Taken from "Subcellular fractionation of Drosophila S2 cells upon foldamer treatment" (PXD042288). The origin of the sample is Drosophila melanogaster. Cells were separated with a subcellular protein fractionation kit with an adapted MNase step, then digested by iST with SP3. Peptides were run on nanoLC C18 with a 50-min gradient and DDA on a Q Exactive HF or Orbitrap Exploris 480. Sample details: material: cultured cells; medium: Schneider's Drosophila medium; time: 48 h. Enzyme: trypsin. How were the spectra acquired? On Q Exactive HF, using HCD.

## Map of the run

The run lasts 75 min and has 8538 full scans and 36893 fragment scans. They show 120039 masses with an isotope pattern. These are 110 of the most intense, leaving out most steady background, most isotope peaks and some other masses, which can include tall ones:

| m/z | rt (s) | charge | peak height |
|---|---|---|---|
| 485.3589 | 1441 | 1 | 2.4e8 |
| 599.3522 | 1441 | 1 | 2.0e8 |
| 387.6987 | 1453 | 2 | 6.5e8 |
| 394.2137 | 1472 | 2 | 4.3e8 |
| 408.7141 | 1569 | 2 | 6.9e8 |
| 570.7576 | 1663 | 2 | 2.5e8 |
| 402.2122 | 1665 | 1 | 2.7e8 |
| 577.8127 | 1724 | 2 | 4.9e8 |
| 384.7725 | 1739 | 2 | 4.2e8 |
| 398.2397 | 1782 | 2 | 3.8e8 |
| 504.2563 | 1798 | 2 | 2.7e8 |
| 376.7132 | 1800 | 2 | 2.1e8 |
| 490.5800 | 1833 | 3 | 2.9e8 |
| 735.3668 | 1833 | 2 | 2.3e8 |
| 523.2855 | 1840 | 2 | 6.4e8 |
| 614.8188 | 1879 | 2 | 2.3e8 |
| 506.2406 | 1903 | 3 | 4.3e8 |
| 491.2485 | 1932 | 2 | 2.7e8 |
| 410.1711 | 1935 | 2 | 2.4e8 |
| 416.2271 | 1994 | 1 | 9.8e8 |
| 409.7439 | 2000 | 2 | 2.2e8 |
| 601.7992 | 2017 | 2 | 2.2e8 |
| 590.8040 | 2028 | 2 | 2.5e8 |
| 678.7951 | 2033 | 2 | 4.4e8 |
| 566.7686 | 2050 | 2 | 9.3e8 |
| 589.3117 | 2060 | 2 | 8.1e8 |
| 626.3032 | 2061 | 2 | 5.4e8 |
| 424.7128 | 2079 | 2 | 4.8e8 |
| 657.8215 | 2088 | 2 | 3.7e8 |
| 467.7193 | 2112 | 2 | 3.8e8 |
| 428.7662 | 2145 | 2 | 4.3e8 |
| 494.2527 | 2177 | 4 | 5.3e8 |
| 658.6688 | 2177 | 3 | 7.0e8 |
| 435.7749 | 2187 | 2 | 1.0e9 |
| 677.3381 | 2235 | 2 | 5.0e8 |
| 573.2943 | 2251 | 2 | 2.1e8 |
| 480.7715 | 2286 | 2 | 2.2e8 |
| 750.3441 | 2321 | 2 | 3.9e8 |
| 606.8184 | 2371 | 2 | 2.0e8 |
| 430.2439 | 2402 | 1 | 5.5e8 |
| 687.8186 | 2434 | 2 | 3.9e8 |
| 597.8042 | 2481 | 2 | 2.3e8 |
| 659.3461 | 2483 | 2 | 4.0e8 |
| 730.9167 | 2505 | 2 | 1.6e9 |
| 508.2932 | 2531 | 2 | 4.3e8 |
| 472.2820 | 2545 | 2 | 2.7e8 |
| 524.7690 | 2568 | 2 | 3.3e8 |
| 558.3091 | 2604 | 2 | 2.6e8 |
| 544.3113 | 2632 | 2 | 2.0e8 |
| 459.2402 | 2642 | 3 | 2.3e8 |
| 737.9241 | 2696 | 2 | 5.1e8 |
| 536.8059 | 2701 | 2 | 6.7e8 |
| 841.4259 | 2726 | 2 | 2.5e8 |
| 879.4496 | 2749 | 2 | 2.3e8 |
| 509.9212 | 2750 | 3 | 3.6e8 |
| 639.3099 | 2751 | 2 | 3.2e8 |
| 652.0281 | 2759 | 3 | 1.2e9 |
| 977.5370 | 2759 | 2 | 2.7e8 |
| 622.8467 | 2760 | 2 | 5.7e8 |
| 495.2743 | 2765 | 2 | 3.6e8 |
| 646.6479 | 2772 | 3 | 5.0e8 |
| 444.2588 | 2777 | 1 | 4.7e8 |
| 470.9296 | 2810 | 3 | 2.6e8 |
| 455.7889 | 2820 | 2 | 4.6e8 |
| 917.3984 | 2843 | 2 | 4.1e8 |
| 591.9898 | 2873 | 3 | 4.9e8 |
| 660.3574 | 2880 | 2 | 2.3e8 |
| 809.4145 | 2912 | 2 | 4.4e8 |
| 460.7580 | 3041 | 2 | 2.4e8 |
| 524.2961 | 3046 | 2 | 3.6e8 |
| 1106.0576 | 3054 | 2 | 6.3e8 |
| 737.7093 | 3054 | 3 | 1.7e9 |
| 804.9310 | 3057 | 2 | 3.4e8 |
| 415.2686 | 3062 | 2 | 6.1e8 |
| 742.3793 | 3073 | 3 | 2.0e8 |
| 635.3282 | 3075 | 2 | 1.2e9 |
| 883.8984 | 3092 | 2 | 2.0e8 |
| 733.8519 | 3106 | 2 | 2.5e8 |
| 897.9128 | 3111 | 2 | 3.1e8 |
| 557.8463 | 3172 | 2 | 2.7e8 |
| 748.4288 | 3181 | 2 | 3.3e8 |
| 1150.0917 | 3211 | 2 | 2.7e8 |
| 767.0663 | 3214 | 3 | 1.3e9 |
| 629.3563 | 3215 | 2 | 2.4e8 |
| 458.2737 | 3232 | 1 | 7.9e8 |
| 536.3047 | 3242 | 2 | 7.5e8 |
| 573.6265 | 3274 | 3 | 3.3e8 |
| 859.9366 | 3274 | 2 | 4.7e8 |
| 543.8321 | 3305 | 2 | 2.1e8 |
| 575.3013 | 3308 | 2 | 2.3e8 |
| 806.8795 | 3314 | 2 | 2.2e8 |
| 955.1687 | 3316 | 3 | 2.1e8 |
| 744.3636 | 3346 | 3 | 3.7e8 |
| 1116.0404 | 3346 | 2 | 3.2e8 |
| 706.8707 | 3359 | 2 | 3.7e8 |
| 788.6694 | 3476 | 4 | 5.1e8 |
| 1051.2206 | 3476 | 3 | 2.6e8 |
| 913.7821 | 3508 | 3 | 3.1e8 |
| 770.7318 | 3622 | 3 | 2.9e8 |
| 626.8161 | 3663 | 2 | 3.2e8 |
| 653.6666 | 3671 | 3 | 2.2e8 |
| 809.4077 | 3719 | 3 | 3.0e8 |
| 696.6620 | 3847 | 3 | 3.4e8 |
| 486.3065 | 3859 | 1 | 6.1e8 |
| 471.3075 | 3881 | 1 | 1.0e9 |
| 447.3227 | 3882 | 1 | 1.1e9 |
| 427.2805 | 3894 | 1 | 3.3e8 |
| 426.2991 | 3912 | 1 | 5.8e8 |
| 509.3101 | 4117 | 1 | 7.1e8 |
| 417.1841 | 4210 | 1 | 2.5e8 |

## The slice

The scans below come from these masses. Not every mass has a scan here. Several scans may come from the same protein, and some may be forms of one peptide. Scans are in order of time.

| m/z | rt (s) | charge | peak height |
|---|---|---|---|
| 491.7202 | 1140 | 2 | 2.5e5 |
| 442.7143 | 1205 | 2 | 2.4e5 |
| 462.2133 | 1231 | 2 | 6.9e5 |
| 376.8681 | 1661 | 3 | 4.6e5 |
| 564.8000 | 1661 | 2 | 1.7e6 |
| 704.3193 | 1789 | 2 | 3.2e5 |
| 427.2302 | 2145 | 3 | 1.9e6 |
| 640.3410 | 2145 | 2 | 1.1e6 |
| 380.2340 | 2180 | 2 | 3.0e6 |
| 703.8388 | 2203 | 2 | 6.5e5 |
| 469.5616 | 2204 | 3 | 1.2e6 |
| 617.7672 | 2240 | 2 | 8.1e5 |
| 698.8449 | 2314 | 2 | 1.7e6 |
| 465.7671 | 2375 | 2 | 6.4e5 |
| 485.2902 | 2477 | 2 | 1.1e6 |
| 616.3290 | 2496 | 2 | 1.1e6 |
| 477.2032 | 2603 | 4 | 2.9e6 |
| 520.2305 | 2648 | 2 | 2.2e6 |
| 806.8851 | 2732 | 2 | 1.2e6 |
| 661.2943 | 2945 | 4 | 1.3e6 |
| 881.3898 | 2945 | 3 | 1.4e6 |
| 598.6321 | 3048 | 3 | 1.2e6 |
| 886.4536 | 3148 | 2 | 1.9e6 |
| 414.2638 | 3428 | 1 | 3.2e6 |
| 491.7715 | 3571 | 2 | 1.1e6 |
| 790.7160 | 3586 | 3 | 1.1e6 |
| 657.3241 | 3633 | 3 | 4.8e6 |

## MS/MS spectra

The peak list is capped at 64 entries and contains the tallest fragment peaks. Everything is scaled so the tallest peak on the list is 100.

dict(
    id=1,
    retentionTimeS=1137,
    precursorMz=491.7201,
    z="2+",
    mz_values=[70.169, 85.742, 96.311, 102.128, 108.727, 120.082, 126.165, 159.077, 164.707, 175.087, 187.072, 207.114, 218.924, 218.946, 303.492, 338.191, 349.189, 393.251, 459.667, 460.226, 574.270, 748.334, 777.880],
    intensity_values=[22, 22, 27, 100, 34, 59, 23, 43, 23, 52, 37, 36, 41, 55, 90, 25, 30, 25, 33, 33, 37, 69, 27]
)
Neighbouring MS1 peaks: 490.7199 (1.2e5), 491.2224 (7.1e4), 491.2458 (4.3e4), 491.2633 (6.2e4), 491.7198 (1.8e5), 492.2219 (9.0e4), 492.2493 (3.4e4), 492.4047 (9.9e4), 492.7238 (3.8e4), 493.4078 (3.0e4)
Matched peaks:
y6	460.226
y8 +GG	574.270
y10 +SS	748.334
a2	207.114
immonium F	120.082
Potential peptides: {"FSSSGGGGGGGR": "85%"}
Protein: Keratin, type I cytoskeletal 9 (KRT9, P35527, Homo sapiens) (or a close relative), a common contaminant

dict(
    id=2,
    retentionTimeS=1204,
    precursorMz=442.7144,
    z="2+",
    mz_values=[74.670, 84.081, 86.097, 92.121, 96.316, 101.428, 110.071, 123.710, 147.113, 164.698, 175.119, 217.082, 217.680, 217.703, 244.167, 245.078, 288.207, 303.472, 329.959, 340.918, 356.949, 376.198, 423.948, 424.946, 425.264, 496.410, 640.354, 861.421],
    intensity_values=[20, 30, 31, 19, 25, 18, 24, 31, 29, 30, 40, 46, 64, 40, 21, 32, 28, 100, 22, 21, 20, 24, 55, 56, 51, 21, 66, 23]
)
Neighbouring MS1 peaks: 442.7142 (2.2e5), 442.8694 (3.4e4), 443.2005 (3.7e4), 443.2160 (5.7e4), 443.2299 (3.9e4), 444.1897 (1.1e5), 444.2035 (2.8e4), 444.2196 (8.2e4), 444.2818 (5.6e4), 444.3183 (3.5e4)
Matched peaks:
y1 +R	175.119
y2 +L	288.207
y3 +H	425.264
y5 +SQ	640.354
b2 +DE	245.078
y6-H2O²⁺	376.198
a2	217.082
immonium L/I	86.097
immonium H	110.071
Potential peptides: {"DESQHLR": "95%"}
Protein: Protein spaetzle (spz, P48607)

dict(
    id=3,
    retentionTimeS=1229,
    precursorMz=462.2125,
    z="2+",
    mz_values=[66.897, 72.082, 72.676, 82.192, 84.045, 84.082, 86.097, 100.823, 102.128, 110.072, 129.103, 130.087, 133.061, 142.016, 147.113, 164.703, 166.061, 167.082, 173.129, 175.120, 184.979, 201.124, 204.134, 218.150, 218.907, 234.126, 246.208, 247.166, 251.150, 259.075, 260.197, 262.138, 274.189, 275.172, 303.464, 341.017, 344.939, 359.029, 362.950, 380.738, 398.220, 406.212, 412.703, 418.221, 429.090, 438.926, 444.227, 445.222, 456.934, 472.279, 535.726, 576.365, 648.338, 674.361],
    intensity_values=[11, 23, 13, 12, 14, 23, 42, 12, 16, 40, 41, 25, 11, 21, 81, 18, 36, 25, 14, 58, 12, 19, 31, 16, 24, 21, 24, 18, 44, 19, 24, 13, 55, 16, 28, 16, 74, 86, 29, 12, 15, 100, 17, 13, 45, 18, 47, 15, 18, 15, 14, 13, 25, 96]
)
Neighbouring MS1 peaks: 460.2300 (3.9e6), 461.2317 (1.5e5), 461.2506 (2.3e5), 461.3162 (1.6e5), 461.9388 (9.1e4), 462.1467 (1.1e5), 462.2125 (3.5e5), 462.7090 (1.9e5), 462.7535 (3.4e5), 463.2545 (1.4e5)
Matched peaks: no ion series assigned
Potential peptides: unidentified

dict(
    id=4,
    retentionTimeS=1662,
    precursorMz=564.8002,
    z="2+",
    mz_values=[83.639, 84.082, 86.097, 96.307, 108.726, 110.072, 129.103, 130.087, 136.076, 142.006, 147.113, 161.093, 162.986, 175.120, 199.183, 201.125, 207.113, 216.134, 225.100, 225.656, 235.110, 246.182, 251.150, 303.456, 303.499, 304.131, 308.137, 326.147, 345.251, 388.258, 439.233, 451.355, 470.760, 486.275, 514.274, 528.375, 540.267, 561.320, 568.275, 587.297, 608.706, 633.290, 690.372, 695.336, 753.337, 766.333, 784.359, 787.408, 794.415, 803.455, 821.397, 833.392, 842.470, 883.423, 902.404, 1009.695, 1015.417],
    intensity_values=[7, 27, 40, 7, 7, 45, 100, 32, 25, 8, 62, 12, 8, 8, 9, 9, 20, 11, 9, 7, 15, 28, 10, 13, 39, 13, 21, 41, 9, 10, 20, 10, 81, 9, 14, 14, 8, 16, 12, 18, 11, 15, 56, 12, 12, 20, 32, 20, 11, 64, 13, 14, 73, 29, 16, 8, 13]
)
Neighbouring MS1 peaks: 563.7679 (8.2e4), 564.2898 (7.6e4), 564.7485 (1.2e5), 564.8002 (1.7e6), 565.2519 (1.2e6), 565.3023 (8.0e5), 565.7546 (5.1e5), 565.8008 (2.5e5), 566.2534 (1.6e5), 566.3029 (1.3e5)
Matched peaks:
y1 +K	147.113
y2 +V	246.182
y3 +V	345.251
y5 +SE	561.320
y6 +E	690.372
y7 +L	803.455
y8²⁺ +H	470.760
y9²⁺ +S	514.274
b3 +TSH	326.147
b4 +L	439.233
b5 +E	568.275
b7 +SE	784.359
b8 +V	883.423
y1-H2O	129.103
y1-NH3	130.087
b3-H2O	308.137
b7-H2O	766.333
a2	161.093
int SH	225.100
int HL	251.150
immonium K-NH3	84.082
immonium L/I	86.097
immonium H	110.072
Potential peptides: {"TSHLESEVVK": "99%"}
Protein: LD42035p (Dmel\CG5126, Q9VPY7)

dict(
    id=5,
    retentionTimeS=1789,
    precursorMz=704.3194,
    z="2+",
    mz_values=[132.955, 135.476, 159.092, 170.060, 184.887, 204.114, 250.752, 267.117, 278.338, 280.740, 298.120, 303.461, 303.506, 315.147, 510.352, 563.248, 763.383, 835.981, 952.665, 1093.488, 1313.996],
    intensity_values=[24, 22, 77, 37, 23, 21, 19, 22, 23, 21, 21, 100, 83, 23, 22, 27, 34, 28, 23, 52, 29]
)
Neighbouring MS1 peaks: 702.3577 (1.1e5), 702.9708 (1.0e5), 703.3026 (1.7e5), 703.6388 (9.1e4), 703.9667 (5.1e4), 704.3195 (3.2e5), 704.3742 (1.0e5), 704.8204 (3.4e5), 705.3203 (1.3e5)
Matched peaks: no ion series assigned
Potential peptides: unassigned

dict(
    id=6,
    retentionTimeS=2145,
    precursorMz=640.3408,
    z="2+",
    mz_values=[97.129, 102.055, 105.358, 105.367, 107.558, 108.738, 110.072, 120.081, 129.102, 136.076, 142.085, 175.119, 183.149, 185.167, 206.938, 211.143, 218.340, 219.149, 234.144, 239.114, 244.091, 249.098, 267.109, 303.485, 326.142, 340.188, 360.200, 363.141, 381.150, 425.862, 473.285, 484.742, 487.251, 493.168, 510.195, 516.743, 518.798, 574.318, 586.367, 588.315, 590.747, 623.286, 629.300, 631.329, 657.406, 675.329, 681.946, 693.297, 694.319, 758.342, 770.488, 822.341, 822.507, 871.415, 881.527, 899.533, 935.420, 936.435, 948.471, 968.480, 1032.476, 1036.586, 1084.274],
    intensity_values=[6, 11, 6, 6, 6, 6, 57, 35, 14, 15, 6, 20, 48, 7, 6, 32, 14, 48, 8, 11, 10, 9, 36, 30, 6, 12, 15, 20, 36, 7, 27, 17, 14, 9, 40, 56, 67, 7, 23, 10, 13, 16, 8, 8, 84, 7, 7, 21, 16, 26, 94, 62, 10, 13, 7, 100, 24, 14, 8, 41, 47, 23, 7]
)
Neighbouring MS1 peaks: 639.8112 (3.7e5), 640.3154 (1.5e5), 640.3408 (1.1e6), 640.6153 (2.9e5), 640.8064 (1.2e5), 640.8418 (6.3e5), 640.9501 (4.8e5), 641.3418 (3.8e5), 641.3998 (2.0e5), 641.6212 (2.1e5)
Matched peaks:
y1 +R	175.119
y3 +GQ	360.200
y4 +L	473.285
y5 +I	586.367
y6 +A	657.406
y7 +I	770.488
y8 +E	899.533
y9 +H	1036.586
y9²⁺	518.798
b2 +NE	244.091
b3 +H	381.150
b4 +E	510.195
b5 +I	623.286
b6 +A	694.319
y8-H2O	881.527
y10-H2O²⁺	574.318
b3-H2O	363.141
b4-NH3	493.168
prec-H2O²⁺	631.329
int EH-CO	239.114
int EH-H2O	249.098
int EH	267.109
immonium E	102.055
immonium H	110.072
Potential peptides: {"NEHEIAILGQR": "99%"}
Protein: SD19372p (CG17224, Q8MRW0)
Another precursor seems to contribute: FVPLEEM(ox)QNR (2+, m/z 639.81): y5 693.297, y6 822.341, y7 935.420, y8 1032.476

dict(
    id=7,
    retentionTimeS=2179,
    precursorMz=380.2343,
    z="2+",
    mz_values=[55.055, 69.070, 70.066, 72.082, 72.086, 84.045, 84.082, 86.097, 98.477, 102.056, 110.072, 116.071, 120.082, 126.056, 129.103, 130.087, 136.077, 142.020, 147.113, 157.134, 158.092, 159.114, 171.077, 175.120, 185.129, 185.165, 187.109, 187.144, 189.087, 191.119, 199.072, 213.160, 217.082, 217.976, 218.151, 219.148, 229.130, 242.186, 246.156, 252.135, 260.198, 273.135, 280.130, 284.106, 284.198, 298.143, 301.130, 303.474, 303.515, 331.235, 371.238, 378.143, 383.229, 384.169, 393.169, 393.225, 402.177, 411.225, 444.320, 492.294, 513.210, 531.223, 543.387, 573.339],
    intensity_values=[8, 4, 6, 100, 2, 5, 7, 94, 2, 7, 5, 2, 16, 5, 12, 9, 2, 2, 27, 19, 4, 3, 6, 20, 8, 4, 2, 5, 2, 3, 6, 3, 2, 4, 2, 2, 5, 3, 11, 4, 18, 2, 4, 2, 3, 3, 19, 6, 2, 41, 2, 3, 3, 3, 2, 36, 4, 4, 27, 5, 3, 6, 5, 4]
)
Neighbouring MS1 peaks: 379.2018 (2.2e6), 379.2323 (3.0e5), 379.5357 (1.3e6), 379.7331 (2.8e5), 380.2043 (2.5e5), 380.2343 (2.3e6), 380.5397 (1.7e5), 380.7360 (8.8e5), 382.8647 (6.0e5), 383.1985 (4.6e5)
Matched peaks:
y1 +K	147.113
y2 +L	260.198
y3 +A	331.235
y4 +L	444.320
y5 +V	543.387
b2 +ES	217.082
y1-H2O	129.103
y1-NH3	130.087
y2-H2O	242.186
b2-H2O	199.072
b3-H2O	298.143
b4-H2O	411.225
a1	102.056
a2	189.087
int LA-CO	157.134
int SV-CO	159.114
int LA	185.129
int VL-CO	185.165
int SV	187.109
int VL	213.160
int VLA	284.198
immonium V	72.082
immonium E-H2O	84.045
immonium K-NH3	84.082
immonium L/I	86.097
Potential peptides: {"ESVLALK": "99%"}
Protein: LD42035p (Dmel\CG5126, Q9VPY7)
Another precursor seems to contribute: YHTEIVFAR (3+, m/z 379.20): y1 175.120, y2 246.156, b2 301.130, y3 393.225, b3 402.177, y4 492.294, b4 531.223

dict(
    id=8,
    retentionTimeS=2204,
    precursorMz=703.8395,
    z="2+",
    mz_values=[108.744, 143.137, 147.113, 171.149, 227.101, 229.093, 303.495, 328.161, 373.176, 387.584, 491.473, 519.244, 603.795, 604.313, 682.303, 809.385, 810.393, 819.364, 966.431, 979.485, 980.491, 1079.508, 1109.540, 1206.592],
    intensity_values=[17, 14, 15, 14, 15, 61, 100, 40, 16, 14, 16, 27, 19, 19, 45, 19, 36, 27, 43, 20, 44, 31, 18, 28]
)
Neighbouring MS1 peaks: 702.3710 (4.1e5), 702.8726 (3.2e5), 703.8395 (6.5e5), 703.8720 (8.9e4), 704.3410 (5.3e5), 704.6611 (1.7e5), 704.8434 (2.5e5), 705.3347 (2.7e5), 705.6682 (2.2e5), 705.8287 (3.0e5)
Matched peaks:
y1 +K	147.113
y5	519.244
y6 +Y	682.303
y7 +H	819.364
y8 +F	966.431
y9 +L	1079.508
b2 +NN	229.093
b3 +V	328.161
y3-H2O	373.176
Potential peptides: {"NNVLFHYGAEDK": "99%"}
Protein: LD42035p (Dmel\CG5126, Q9VPY7)

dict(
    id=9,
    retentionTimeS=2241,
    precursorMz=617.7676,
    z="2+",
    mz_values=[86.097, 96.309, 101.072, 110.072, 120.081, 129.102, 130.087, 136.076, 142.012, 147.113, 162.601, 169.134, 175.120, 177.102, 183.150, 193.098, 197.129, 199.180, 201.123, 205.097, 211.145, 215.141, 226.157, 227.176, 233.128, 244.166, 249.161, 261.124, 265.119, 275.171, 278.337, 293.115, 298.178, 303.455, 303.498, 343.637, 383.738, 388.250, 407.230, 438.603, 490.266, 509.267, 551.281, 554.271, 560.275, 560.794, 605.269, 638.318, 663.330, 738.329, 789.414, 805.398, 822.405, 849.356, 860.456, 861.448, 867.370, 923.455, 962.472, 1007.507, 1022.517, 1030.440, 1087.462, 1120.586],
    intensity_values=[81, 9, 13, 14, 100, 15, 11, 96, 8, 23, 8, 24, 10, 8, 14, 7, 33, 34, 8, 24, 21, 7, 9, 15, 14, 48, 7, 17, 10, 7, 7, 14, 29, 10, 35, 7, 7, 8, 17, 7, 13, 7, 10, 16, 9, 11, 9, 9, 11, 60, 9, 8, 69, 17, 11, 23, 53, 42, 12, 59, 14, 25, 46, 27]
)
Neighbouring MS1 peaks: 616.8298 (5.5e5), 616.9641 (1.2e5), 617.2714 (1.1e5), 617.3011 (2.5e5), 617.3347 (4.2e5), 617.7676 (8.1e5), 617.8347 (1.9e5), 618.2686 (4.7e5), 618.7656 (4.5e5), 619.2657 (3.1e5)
Matched peaks:
y1 +K	147.113
y2 +P	244.166
y3 +Y	407.230
y6 +SED	738.329
y7 +E	867.370
y8 +Y	1030.440
y9 +G	1087.462
b2 +FG	205.097
y1-H2O	129.102
y1-NH3	130.087
y2-H2O	226.157
y7-H2O	849.356
a2	177.102
immonium F	120.081
immonium Y	136.076
Potential peptides: {"FGYESEDYPK": "99%"}
Protein: Serine/threonine-protein kinase RIO2 (CG11859-RA, C4XVF4)

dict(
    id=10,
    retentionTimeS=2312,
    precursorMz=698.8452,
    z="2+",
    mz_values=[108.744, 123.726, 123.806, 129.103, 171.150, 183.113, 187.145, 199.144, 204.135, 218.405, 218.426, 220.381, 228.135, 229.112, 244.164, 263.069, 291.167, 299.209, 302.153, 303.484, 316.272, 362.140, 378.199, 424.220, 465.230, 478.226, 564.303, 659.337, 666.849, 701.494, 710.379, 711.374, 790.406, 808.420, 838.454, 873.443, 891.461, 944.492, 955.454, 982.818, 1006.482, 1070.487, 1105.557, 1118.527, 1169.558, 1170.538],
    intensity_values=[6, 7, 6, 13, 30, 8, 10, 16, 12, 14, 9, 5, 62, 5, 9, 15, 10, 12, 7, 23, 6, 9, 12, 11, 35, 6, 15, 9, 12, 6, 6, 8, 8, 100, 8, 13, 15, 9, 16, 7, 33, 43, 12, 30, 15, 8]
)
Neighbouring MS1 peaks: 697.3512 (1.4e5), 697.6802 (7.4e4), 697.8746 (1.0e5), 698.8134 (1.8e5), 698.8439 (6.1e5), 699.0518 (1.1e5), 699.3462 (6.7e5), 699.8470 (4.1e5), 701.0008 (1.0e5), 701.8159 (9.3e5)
Matched peaks:
y2 +GK	204.135
y3 +S	291.167
y4 +S	378.199
y5 +S	465.230
y6 +V	564.303
y7 +F	711.374
y8 +P	808.420
y9 +M(ox)	955.454
y9²⁺	478.226
y10 +D	1070.487
y11 +V	1169.558
b3 +AGV	228.135
y1-H2O	129.103
y8-H2O	790.406
y9-CH4SO	891.461
y10-CH4SO	1006.482
y11-CH4SO	1105.557
b5-H2O	424.220
int VV-CO	171.150
int VV	199.144
int DM(ox)	263.069
int VDM(ox)	362.140
Potential peptides: {"AGVVDM(ox)PFVSSSGK": "99%"}
Protein: LD42035p (Dmel\CG5126, Q9VPY7)

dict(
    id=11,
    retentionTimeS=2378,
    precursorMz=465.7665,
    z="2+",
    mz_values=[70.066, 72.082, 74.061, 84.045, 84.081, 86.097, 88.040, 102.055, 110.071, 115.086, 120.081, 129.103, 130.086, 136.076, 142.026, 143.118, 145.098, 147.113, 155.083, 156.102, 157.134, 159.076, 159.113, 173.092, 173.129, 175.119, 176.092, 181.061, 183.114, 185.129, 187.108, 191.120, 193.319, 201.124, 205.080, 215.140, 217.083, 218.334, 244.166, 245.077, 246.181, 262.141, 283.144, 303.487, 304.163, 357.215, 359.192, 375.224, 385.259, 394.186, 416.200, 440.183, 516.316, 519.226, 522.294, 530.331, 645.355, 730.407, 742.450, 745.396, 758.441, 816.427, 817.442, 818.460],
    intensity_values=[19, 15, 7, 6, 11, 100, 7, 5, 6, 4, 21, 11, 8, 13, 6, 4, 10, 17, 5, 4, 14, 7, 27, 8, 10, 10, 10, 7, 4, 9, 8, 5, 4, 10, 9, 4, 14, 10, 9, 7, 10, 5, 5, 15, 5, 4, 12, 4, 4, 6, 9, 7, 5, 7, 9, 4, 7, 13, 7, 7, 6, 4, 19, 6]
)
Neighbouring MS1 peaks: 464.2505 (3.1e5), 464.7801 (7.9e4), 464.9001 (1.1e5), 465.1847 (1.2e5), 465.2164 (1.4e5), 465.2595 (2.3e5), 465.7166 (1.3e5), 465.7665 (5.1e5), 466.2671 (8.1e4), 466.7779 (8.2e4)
Matched peaks:
y1 +R	175.119
y2 +E	304.163
y4 +LV	516.316
y5 +E	645.355
y6 +L	758.441
b2 +TA	173.092
b2-H2O	155.083
a1	74.061
a2	145.098
immonium V	72.082
immonium E-H2O	84.045
immonium L/I	86.097
immonium E	102.055
Potential peptides: {"TALELVER": "85%"}
Protein: Zinc finger protein swm (swm, Q9VIV2)

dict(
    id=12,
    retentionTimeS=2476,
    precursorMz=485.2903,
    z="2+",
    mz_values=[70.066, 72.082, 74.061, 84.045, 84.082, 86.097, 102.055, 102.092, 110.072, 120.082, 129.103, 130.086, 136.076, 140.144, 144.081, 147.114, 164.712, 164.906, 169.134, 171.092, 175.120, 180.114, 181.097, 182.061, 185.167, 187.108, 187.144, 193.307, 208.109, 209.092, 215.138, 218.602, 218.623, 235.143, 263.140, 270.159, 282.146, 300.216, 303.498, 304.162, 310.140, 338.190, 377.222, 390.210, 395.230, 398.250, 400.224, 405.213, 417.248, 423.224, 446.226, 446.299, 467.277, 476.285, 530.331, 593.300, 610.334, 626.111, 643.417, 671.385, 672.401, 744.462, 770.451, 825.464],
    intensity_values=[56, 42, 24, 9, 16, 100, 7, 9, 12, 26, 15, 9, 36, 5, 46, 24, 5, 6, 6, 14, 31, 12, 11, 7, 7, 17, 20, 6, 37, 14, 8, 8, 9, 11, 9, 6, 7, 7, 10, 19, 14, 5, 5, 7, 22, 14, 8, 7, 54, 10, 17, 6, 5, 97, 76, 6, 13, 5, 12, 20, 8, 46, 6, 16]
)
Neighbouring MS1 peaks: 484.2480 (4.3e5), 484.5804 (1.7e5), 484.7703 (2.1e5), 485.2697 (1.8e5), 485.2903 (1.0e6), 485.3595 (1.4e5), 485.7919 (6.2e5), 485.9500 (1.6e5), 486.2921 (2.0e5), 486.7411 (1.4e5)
Matched peaks:
y1 +R	175.120
y2 +E	304.162
y3 +L	417.248
y4 +L	530.331
y5 +L	643.417
y6 +T	744.462
y3-NH3	400.224
b2-H2O	208.109
b2-NH3	209.092
b3-NH3	310.140
b4-NH3	423.224
prec-H2O²⁺	476.285
int TL-CO	187.144
int TL	215.138
immonium P	70.066
immonium T	74.061
immonium E-H2O	84.045
immonium L/I	86.097
immonium E	102.055
Potential peptides: {"QPTLLLER": "99%"}
Protein: LD42035p (Dmel\CG5126, Q9VPY7)

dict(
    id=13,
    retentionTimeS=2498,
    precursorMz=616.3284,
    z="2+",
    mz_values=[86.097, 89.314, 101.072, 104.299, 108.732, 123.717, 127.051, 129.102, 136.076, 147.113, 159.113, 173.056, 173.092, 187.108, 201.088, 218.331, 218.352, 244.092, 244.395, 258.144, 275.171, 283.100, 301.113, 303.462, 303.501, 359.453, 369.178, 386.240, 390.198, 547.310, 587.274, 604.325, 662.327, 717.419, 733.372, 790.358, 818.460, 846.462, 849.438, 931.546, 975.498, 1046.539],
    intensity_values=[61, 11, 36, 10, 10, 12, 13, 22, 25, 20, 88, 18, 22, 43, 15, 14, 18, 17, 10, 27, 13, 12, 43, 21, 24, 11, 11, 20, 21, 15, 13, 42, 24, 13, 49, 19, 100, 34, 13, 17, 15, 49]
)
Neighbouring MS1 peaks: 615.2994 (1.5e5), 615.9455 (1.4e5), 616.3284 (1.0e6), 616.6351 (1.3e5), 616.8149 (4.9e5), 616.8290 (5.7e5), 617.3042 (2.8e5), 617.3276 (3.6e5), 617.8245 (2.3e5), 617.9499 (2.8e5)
Matched peaks:
y1 +K	147.113
y2 +Q	275.171
y3 +D	390.198
y5 +TI	604.325
y6 +I	717.419
y7 +T	818.460
y8 +I	931.546
b2 +GD	173.056
b3 +Q	301.113
y1-H2O	129.102
y2-NH3	258.144
b3-H2O	283.100
immonium L/I	86.097
immonium Q	101.072
Potential peptides: {"GDQITITIDQK": "99%"}
Protein: SD19372p (CG17224, Q8MRW0)

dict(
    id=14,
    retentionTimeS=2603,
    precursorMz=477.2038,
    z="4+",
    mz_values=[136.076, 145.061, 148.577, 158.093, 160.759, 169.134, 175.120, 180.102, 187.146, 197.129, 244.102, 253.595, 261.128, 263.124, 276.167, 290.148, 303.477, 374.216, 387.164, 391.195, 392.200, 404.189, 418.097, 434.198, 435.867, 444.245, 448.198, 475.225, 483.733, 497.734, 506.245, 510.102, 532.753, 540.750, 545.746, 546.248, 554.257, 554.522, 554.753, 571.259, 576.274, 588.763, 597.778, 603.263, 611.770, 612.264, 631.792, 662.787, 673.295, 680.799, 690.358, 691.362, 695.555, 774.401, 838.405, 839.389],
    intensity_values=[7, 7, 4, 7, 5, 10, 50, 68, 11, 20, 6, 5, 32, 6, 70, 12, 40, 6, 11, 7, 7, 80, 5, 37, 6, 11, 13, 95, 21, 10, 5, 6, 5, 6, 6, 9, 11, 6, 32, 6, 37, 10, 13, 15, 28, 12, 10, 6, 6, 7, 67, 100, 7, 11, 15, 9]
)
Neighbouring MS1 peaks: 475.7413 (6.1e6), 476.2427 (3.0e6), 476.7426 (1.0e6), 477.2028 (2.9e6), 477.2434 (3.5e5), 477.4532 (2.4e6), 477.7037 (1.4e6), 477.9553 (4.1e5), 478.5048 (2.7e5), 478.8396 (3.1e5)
Matched peaks: no ion series assigned
Potential peptides: not identified

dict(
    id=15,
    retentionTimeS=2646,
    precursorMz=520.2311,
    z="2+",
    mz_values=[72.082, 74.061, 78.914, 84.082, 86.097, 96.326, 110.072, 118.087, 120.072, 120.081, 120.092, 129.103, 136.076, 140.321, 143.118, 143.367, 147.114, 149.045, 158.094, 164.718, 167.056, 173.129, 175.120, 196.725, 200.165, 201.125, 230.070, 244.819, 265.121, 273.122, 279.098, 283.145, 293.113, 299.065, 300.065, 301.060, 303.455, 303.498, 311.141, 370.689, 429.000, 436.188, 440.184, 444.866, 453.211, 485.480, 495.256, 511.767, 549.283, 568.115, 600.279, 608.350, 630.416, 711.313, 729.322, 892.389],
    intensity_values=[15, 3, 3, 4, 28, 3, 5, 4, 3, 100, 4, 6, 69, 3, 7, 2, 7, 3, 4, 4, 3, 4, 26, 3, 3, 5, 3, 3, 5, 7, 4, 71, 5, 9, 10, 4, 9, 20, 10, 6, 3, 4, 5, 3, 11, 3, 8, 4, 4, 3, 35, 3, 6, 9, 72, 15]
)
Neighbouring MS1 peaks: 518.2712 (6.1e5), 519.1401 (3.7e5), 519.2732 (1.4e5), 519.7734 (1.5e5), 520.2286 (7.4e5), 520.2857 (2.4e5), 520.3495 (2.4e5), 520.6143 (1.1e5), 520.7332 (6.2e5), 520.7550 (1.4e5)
Matched peaks:
y1 +R	175.120
y3 +YD	453.211
y4 +F	600.279
y5 +E	729.322
y6 +Y	892.389
b2 +FY	311.141
b3 +E	440.184
y1-NH3	158.094
y2-NH3	273.122
y3-NH3	436.188
y5-H2O	711.313
a2	283.145
int YE-CO	265.121
int YD	279.098
int YE	293.113
immonium F	120.081
immonium Y	136.076
Potential peptides: {"FYEFYDR": "99%"}
Protein: LD42035p (Dmel\CG5126, Q9VPY7)

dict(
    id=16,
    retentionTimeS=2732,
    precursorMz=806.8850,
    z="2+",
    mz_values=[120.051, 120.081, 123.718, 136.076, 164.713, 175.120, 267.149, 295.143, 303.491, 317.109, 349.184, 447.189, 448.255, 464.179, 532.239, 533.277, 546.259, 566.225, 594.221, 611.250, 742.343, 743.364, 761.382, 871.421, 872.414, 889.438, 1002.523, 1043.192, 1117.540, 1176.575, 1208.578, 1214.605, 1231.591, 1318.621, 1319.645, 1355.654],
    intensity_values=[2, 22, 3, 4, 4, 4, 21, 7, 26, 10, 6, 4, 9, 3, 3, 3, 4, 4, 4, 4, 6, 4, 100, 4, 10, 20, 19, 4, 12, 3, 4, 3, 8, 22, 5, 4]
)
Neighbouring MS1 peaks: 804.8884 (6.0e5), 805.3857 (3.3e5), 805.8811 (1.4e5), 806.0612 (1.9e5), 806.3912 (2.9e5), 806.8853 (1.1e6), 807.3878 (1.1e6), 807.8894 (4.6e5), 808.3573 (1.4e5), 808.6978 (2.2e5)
Matched peaks:
y1 +R	175.120
y3 +SS	349.184
y4 +V	448.255
y7 +PTD	761.382
y8 +Q	889.438
y9 +L	1002.523
y10 +D	1117.540
y11 +N	1231.591
y12 +S	1318.621
b2 +FF	295.143
b5 +SND	611.250
y5-NH3	546.259
y7-H2O	743.364
y8-H2O	871.421
y8-NH3	872.414
b5-NH3	594.221
a2	267.149
int SND	317.109
int FSND	464.179
immonium F	120.081
Potential peptides: {"FFSNDLQPTDVSSR": "99%"}
Protein: Protein spaetzle (spz, P48607)

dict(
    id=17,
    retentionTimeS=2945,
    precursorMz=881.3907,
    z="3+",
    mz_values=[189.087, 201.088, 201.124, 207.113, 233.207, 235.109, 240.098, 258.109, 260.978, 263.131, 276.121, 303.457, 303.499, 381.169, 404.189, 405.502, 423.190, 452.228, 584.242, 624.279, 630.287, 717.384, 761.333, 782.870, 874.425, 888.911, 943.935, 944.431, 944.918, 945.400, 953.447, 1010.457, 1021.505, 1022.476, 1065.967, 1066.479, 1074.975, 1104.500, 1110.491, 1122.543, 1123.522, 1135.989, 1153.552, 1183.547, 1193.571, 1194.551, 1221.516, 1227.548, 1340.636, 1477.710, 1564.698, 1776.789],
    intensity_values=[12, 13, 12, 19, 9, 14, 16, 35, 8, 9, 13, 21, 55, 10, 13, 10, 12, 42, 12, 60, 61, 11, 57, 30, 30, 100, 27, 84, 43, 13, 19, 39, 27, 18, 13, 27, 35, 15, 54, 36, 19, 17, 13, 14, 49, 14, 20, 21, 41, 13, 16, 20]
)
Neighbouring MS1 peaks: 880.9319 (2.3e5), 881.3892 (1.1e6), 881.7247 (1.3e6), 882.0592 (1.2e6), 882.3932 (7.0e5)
Matched peaks:
y3 +YNR	452.228
y5 +GD	624.279
y6 +H	761.333
y6²⁺	381.169
y7 +L	874.425
y8 +F	1021.505
y9 +T	1122.543
y10 +A	1193.571
y11 +F	1340.636
y12 +H	1477.710
y13²⁺ +S	782.870
y15 +PD	1776.789
y15²⁺	888.911
y17²⁺ +DQ	1010.457
y18²⁺ +E	1074.975
y19²⁺ +A	1110.491
y21²⁺ +SF	1227.548
b2 +TS	189.087
b3 +S	276.121
b4 +F	423.190
y16-H2O²⁺	943.935
y16-NH3²⁺	944.431
y18-H2O²⁺	1065.967
y18-NH3²⁺	1066.479
b3-H2O	258.109
b9-H2O	945.400
int AE	201.088
int SF-CO	207.113
int SF	235.109
Potential peptides: {"TSSFAEDQPDSHFATFLHGDYNR": "99%"}
Protein: LD42035p (Dmel\CG5126, Q9VPY7)

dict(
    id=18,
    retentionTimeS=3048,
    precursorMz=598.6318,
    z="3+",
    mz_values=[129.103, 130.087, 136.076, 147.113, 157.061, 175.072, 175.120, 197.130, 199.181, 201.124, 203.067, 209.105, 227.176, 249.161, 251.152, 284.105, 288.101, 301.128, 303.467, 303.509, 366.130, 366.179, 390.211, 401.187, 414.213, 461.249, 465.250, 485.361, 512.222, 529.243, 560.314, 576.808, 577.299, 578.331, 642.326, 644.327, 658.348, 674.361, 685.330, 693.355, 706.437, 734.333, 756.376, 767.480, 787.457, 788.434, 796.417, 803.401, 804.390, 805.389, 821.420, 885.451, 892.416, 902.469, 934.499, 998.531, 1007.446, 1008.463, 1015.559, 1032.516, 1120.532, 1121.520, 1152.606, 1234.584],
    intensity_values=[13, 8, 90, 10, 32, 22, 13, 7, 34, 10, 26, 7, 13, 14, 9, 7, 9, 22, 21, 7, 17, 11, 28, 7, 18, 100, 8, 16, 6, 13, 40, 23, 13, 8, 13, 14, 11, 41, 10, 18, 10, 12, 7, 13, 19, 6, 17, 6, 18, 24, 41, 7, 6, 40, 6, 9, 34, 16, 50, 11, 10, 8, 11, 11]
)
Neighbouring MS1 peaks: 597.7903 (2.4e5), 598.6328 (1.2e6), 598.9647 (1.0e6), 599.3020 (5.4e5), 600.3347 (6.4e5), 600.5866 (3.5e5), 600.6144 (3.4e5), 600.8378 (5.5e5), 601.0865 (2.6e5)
Matched peaks:
y1 +R	175.120
y3 +NT	390.211
y4 +A	461.249
y5 +V	560.314
y6 +N	674.361
y7 +I	787.457
y8 +D	902.469
y9 +L	1015.559
y10 +H	1152.606
y10²⁺	576.808
y11²⁺ +Y	658.348
y13²⁺ +YL	796.417
b2 +SD	203.067
b3 +Y	366.130
b7	892.416
b8 +D	1007.446
b9 +I	1120.532
b10 +N	1234.584
y8-NH3	885.451
y9-NH3	998.531
a2	175.072
int HL	251.152
int YH	301.128
int HLD	366.179
int LYH	414.213
int YHLD	529.243
immonium Y	136.076
Potential peptides: {"SDYLYHLDINVANTR": "99%"}
Protein: SD19372p (CG17224, Q8MRW0)

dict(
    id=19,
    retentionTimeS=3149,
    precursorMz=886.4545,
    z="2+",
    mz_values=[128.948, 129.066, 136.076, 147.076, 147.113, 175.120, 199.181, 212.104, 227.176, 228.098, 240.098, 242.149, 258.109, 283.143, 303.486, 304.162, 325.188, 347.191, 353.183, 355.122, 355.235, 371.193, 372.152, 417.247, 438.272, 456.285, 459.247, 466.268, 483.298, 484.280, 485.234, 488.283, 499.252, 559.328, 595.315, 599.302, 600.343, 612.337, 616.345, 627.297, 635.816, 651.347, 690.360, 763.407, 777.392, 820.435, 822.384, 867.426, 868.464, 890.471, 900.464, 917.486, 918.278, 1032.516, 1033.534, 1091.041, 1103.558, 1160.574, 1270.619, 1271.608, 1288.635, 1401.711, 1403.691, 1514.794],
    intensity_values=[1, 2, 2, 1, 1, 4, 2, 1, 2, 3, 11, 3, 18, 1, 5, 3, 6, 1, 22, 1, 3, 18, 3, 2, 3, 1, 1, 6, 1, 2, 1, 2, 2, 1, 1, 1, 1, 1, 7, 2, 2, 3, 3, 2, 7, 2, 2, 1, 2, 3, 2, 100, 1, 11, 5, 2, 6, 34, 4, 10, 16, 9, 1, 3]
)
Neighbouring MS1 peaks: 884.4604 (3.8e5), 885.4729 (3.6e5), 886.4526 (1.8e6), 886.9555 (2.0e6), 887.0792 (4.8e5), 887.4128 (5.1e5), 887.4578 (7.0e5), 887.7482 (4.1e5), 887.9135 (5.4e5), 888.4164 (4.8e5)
Matched peaks:
y1 +R	175.120
y2 +E	304.162
y3 +I	417.247
y4 +A	488.283
y5 +A	559.328
y6 +G	616.345
y7 +F	763.407
y8 +G	820.435
y9 +P	917.486
y9²⁺	459.247
y10 +D	1032.516
y11 +A	1103.558
y12 +G	1160.574
y13 +Q	1288.635
y14 +L	1401.711
y15 +L	1514.794
b2 +EQ	258.109
b3 +L	371.193
b4 +L	484.280
b5 +Q	612.337
y9-NH3	900.464
y13-H2O	1270.619
y13-NH3	1271.608
y13-H2O²⁺	635.816
b2-H2O	240.098
b3-H2O	353.183
b4-H2O	466.268
b5-NH3	595.315
b6-H2O	651.347
a4	456.285
int GA	129.066
int LL-CO	199.181
int LL	227.176
int QL	242.149
int QLL	355.235
int QGAD	372.152
Potential peptides: {"EQLLQGADPGFGAAIER": "99%"}
Protein: LD42035p (Dmel\CG5126, Q9VPY7)

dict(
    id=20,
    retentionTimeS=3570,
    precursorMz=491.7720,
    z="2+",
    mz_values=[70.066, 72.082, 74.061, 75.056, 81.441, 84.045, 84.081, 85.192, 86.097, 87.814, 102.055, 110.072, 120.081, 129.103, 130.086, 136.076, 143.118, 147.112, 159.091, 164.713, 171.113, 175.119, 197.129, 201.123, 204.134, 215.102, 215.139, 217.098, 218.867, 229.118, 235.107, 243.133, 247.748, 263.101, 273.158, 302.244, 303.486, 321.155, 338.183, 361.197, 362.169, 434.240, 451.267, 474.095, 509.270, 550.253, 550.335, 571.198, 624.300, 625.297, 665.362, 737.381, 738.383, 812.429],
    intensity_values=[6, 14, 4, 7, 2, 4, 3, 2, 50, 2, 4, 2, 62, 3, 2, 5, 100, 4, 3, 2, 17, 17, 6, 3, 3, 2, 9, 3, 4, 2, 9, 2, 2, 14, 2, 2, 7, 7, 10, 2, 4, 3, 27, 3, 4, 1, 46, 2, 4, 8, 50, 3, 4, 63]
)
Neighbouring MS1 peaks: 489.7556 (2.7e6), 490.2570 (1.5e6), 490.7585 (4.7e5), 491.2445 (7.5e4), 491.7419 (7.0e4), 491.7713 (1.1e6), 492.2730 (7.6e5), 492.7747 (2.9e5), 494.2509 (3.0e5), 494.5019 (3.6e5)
Matched peaks:
y1 +R	175.119
y2 +Y	338.183
y3 +L	451.267
y4 +V	550.335
y5 +D	665.362
y6 +F	812.429
b2 +GI	171.113
y2-NH3	321.155
y3-NH3	434.240
a2	143.118
int DV	215.102
int FD-CO	235.107
int FD	263.101
int FDV	362.169
immonium V	72.082
immonium L/I	86.097
immonium F	120.081
immonium Y	136.076
Potential peptides: {"GIFDVLYR": "99%"}
Protein: LD42035p (Dmel\CG5126, Q9VPY7)

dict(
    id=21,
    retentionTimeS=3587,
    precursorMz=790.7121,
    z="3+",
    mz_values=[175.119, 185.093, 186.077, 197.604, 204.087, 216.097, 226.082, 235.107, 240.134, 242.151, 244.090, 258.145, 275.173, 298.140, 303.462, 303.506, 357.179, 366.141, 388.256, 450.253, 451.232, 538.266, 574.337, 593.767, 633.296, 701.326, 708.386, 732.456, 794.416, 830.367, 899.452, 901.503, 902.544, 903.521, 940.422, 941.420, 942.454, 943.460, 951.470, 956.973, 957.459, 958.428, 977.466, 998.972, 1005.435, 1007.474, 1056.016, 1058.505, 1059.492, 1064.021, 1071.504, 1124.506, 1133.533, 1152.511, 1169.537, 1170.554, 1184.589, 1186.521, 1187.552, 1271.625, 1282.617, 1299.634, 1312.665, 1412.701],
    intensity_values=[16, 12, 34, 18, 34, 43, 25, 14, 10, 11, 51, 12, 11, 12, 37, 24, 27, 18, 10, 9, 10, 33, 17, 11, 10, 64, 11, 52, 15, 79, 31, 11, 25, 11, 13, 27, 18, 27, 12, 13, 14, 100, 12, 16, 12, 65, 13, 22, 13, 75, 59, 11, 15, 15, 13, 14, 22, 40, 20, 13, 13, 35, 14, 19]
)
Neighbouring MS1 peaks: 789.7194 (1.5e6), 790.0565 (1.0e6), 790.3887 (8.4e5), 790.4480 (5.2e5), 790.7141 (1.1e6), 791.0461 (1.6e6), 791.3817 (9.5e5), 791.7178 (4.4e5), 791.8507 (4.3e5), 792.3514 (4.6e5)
Matched peaks:
y1 +R	175.119
y3 +FE	451.232
y4 +S	538.266
y5 +Y	701.326
y6 +E	830.367
y7 +Q	958.428
y8 +L	1071.504
y9 +L	1184.589
y10 +Q	1312.665
y14²⁺	899.452
y15²⁺ +D	956.973
y16²⁺ +T	1007.474
y17²⁺ +L	1064.021
b2 +NE	244.090
b3 +L	357.179
b8	943.460
b10 +DQ	1186.521
b10²⁺	593.767
b11 +L	1299.634
b12 +L	1412.701
y7-H2O	940.422
y16-NH3²⁺	998.972
b2-H2O	226.082
a2	216.097
a11	1271.625
int SF	235.107
int QL	242.151
Potential peptides: {"NELTDDRVDQLLQEYSFER": "99%"}
Protein: LD42035p (Dmel\CG5126, Q9VPY7)

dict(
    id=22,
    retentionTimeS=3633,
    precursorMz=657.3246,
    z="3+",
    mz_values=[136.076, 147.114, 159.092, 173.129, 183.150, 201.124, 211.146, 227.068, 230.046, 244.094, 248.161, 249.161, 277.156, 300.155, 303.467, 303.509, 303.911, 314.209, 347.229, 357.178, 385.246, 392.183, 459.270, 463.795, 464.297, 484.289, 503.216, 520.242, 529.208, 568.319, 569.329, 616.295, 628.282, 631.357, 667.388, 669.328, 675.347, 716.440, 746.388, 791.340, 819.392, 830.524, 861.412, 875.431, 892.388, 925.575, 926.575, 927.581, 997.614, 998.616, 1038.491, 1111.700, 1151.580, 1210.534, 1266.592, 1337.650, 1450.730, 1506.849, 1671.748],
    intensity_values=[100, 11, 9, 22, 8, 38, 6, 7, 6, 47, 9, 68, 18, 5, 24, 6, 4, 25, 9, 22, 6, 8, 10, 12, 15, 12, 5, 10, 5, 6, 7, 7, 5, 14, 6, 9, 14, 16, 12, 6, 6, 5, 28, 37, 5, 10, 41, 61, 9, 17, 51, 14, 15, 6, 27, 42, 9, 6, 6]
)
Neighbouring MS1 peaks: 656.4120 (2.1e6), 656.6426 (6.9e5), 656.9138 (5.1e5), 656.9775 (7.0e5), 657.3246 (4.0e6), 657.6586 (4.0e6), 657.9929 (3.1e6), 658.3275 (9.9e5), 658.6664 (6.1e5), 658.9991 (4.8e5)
Matched peaks:
y1 +K	147.114
y2 +T	248.161
y3 +V	347.229
y4 +H	484.289
y5 +F	631.357
y6 +D	746.388
y7 +E	875.431
y8 +Y	1038.491
y9 +L	1151.580
y10 +D	1266.592
y11 +A	1337.650
y11²⁺	669.328
y12 +I	1450.730
b2 +YL	277.156
b3 +D	392.183
b4 +Q	520.242
b7 +IAD	819.392
b4-NH3	503.216
b5-NH3	616.295
a2	249.161
int VT-CO	173.129
int VT	201.124
int DQ	244.094
int IAD	300.155
int LDQ	357.178
int EDFH	529.208
immonium Y	136.076
Potential peptides: {"YLDQIADLYEDFHVTK": "99%"}
Protein: ATPase ASNA1 homolog (CG1598, Q7JWD3)

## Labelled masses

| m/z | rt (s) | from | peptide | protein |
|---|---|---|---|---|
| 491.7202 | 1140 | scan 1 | FSSSGGGGGGGR | KRT9 of Homo sapiens (or a close relative), a contaminant |
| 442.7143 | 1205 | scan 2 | DESQHLR | spz |
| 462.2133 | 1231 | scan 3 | unknown | - |
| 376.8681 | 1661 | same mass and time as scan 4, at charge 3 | TSHLESEVVK | LD42035p (Q9VPY7) |
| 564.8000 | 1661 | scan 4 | TSHLESEVVK | LD42035p (Q9VPY7) |
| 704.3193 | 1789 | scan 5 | unknown | - |
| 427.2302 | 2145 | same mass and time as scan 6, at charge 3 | NEHEIAILGQR | SD19372p (Q8MRW0) |
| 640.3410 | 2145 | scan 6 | NEHEIAILGQR | SD19372p (Q8MRW0) |
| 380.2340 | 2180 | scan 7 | ESVLALK | LD42035p (Q9VPY7) |
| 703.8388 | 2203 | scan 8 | NNVLFHYGAEDK | LD42035p (Q9VPY7) |
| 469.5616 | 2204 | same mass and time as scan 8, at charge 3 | NNVLFHYGAEDK | LD42035p (Q9VPY7) |
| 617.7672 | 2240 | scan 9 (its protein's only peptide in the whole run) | FGYESEDYPK | Serine/threonine-protein kinase RIO2 (C4XVF4) (rests on one peptide) |
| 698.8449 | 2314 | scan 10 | AGVVDM(ox)PFVSSSGK | LD42035p (Q9VPY7) |
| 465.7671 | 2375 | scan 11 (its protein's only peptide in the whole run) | TALELVER | swm (rests on one peptide) |
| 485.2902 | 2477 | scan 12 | QPTLLLER | LD42035p (Q9VPY7) |
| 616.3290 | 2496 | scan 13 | GDQITITIDQK | SD19372p (Q8MRW0) |
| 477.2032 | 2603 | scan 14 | unknown | - |
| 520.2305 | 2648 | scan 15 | FYEFYDR | LD42035p (Q9VPY7) |
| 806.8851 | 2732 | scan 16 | FFSNDLQPTDVSSR | spz |
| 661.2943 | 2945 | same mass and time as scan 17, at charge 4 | TSSFAEDQPDSHFATFLHGDYNR | LD42035p (Q9VPY7) |
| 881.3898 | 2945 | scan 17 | TSSFAEDQPDSHFATFLHGDYNR | LD42035p (Q9VPY7) |
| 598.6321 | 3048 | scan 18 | SDYLYHLDINVANTR | SD19372p (Q8MRW0) |
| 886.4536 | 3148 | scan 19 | EQLLQGADPGFGAAIER | LD42035p (Q9VPY7) |
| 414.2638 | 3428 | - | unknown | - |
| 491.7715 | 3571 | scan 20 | GIFDVLYR | LD42035p (Q9VPY7) |
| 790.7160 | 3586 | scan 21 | NELTDDRVDQLLQEYSFER | LD42035p (Q9VPY7) |
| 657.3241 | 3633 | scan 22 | YLDQIADLYEDFHVTK | CG1598 |

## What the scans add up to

- Scans 2 and 16: 2 peptides of Protein spaetzle (spz, P48607). These scans cover residues 175-181 and 207-220 of its 326 residues.
- Scans 4, 7, 8, 10, 12, 15, 17, 19, 20 and 21: 10 peptides of LD42035p (Dmel\CG5126, Q9VPY7). These scans cover residues 106-115, 137-143, 193-214, 220-226, 229-245, 253-260, 263-297 and 359-377 of its 455 residues.
- Scans 6, 13 and 18: 3 peptides of SD19372p (CG17224, Q8MRW0). These scans cover residues 18-32, 155-165 and 269-279 of its 300 residues.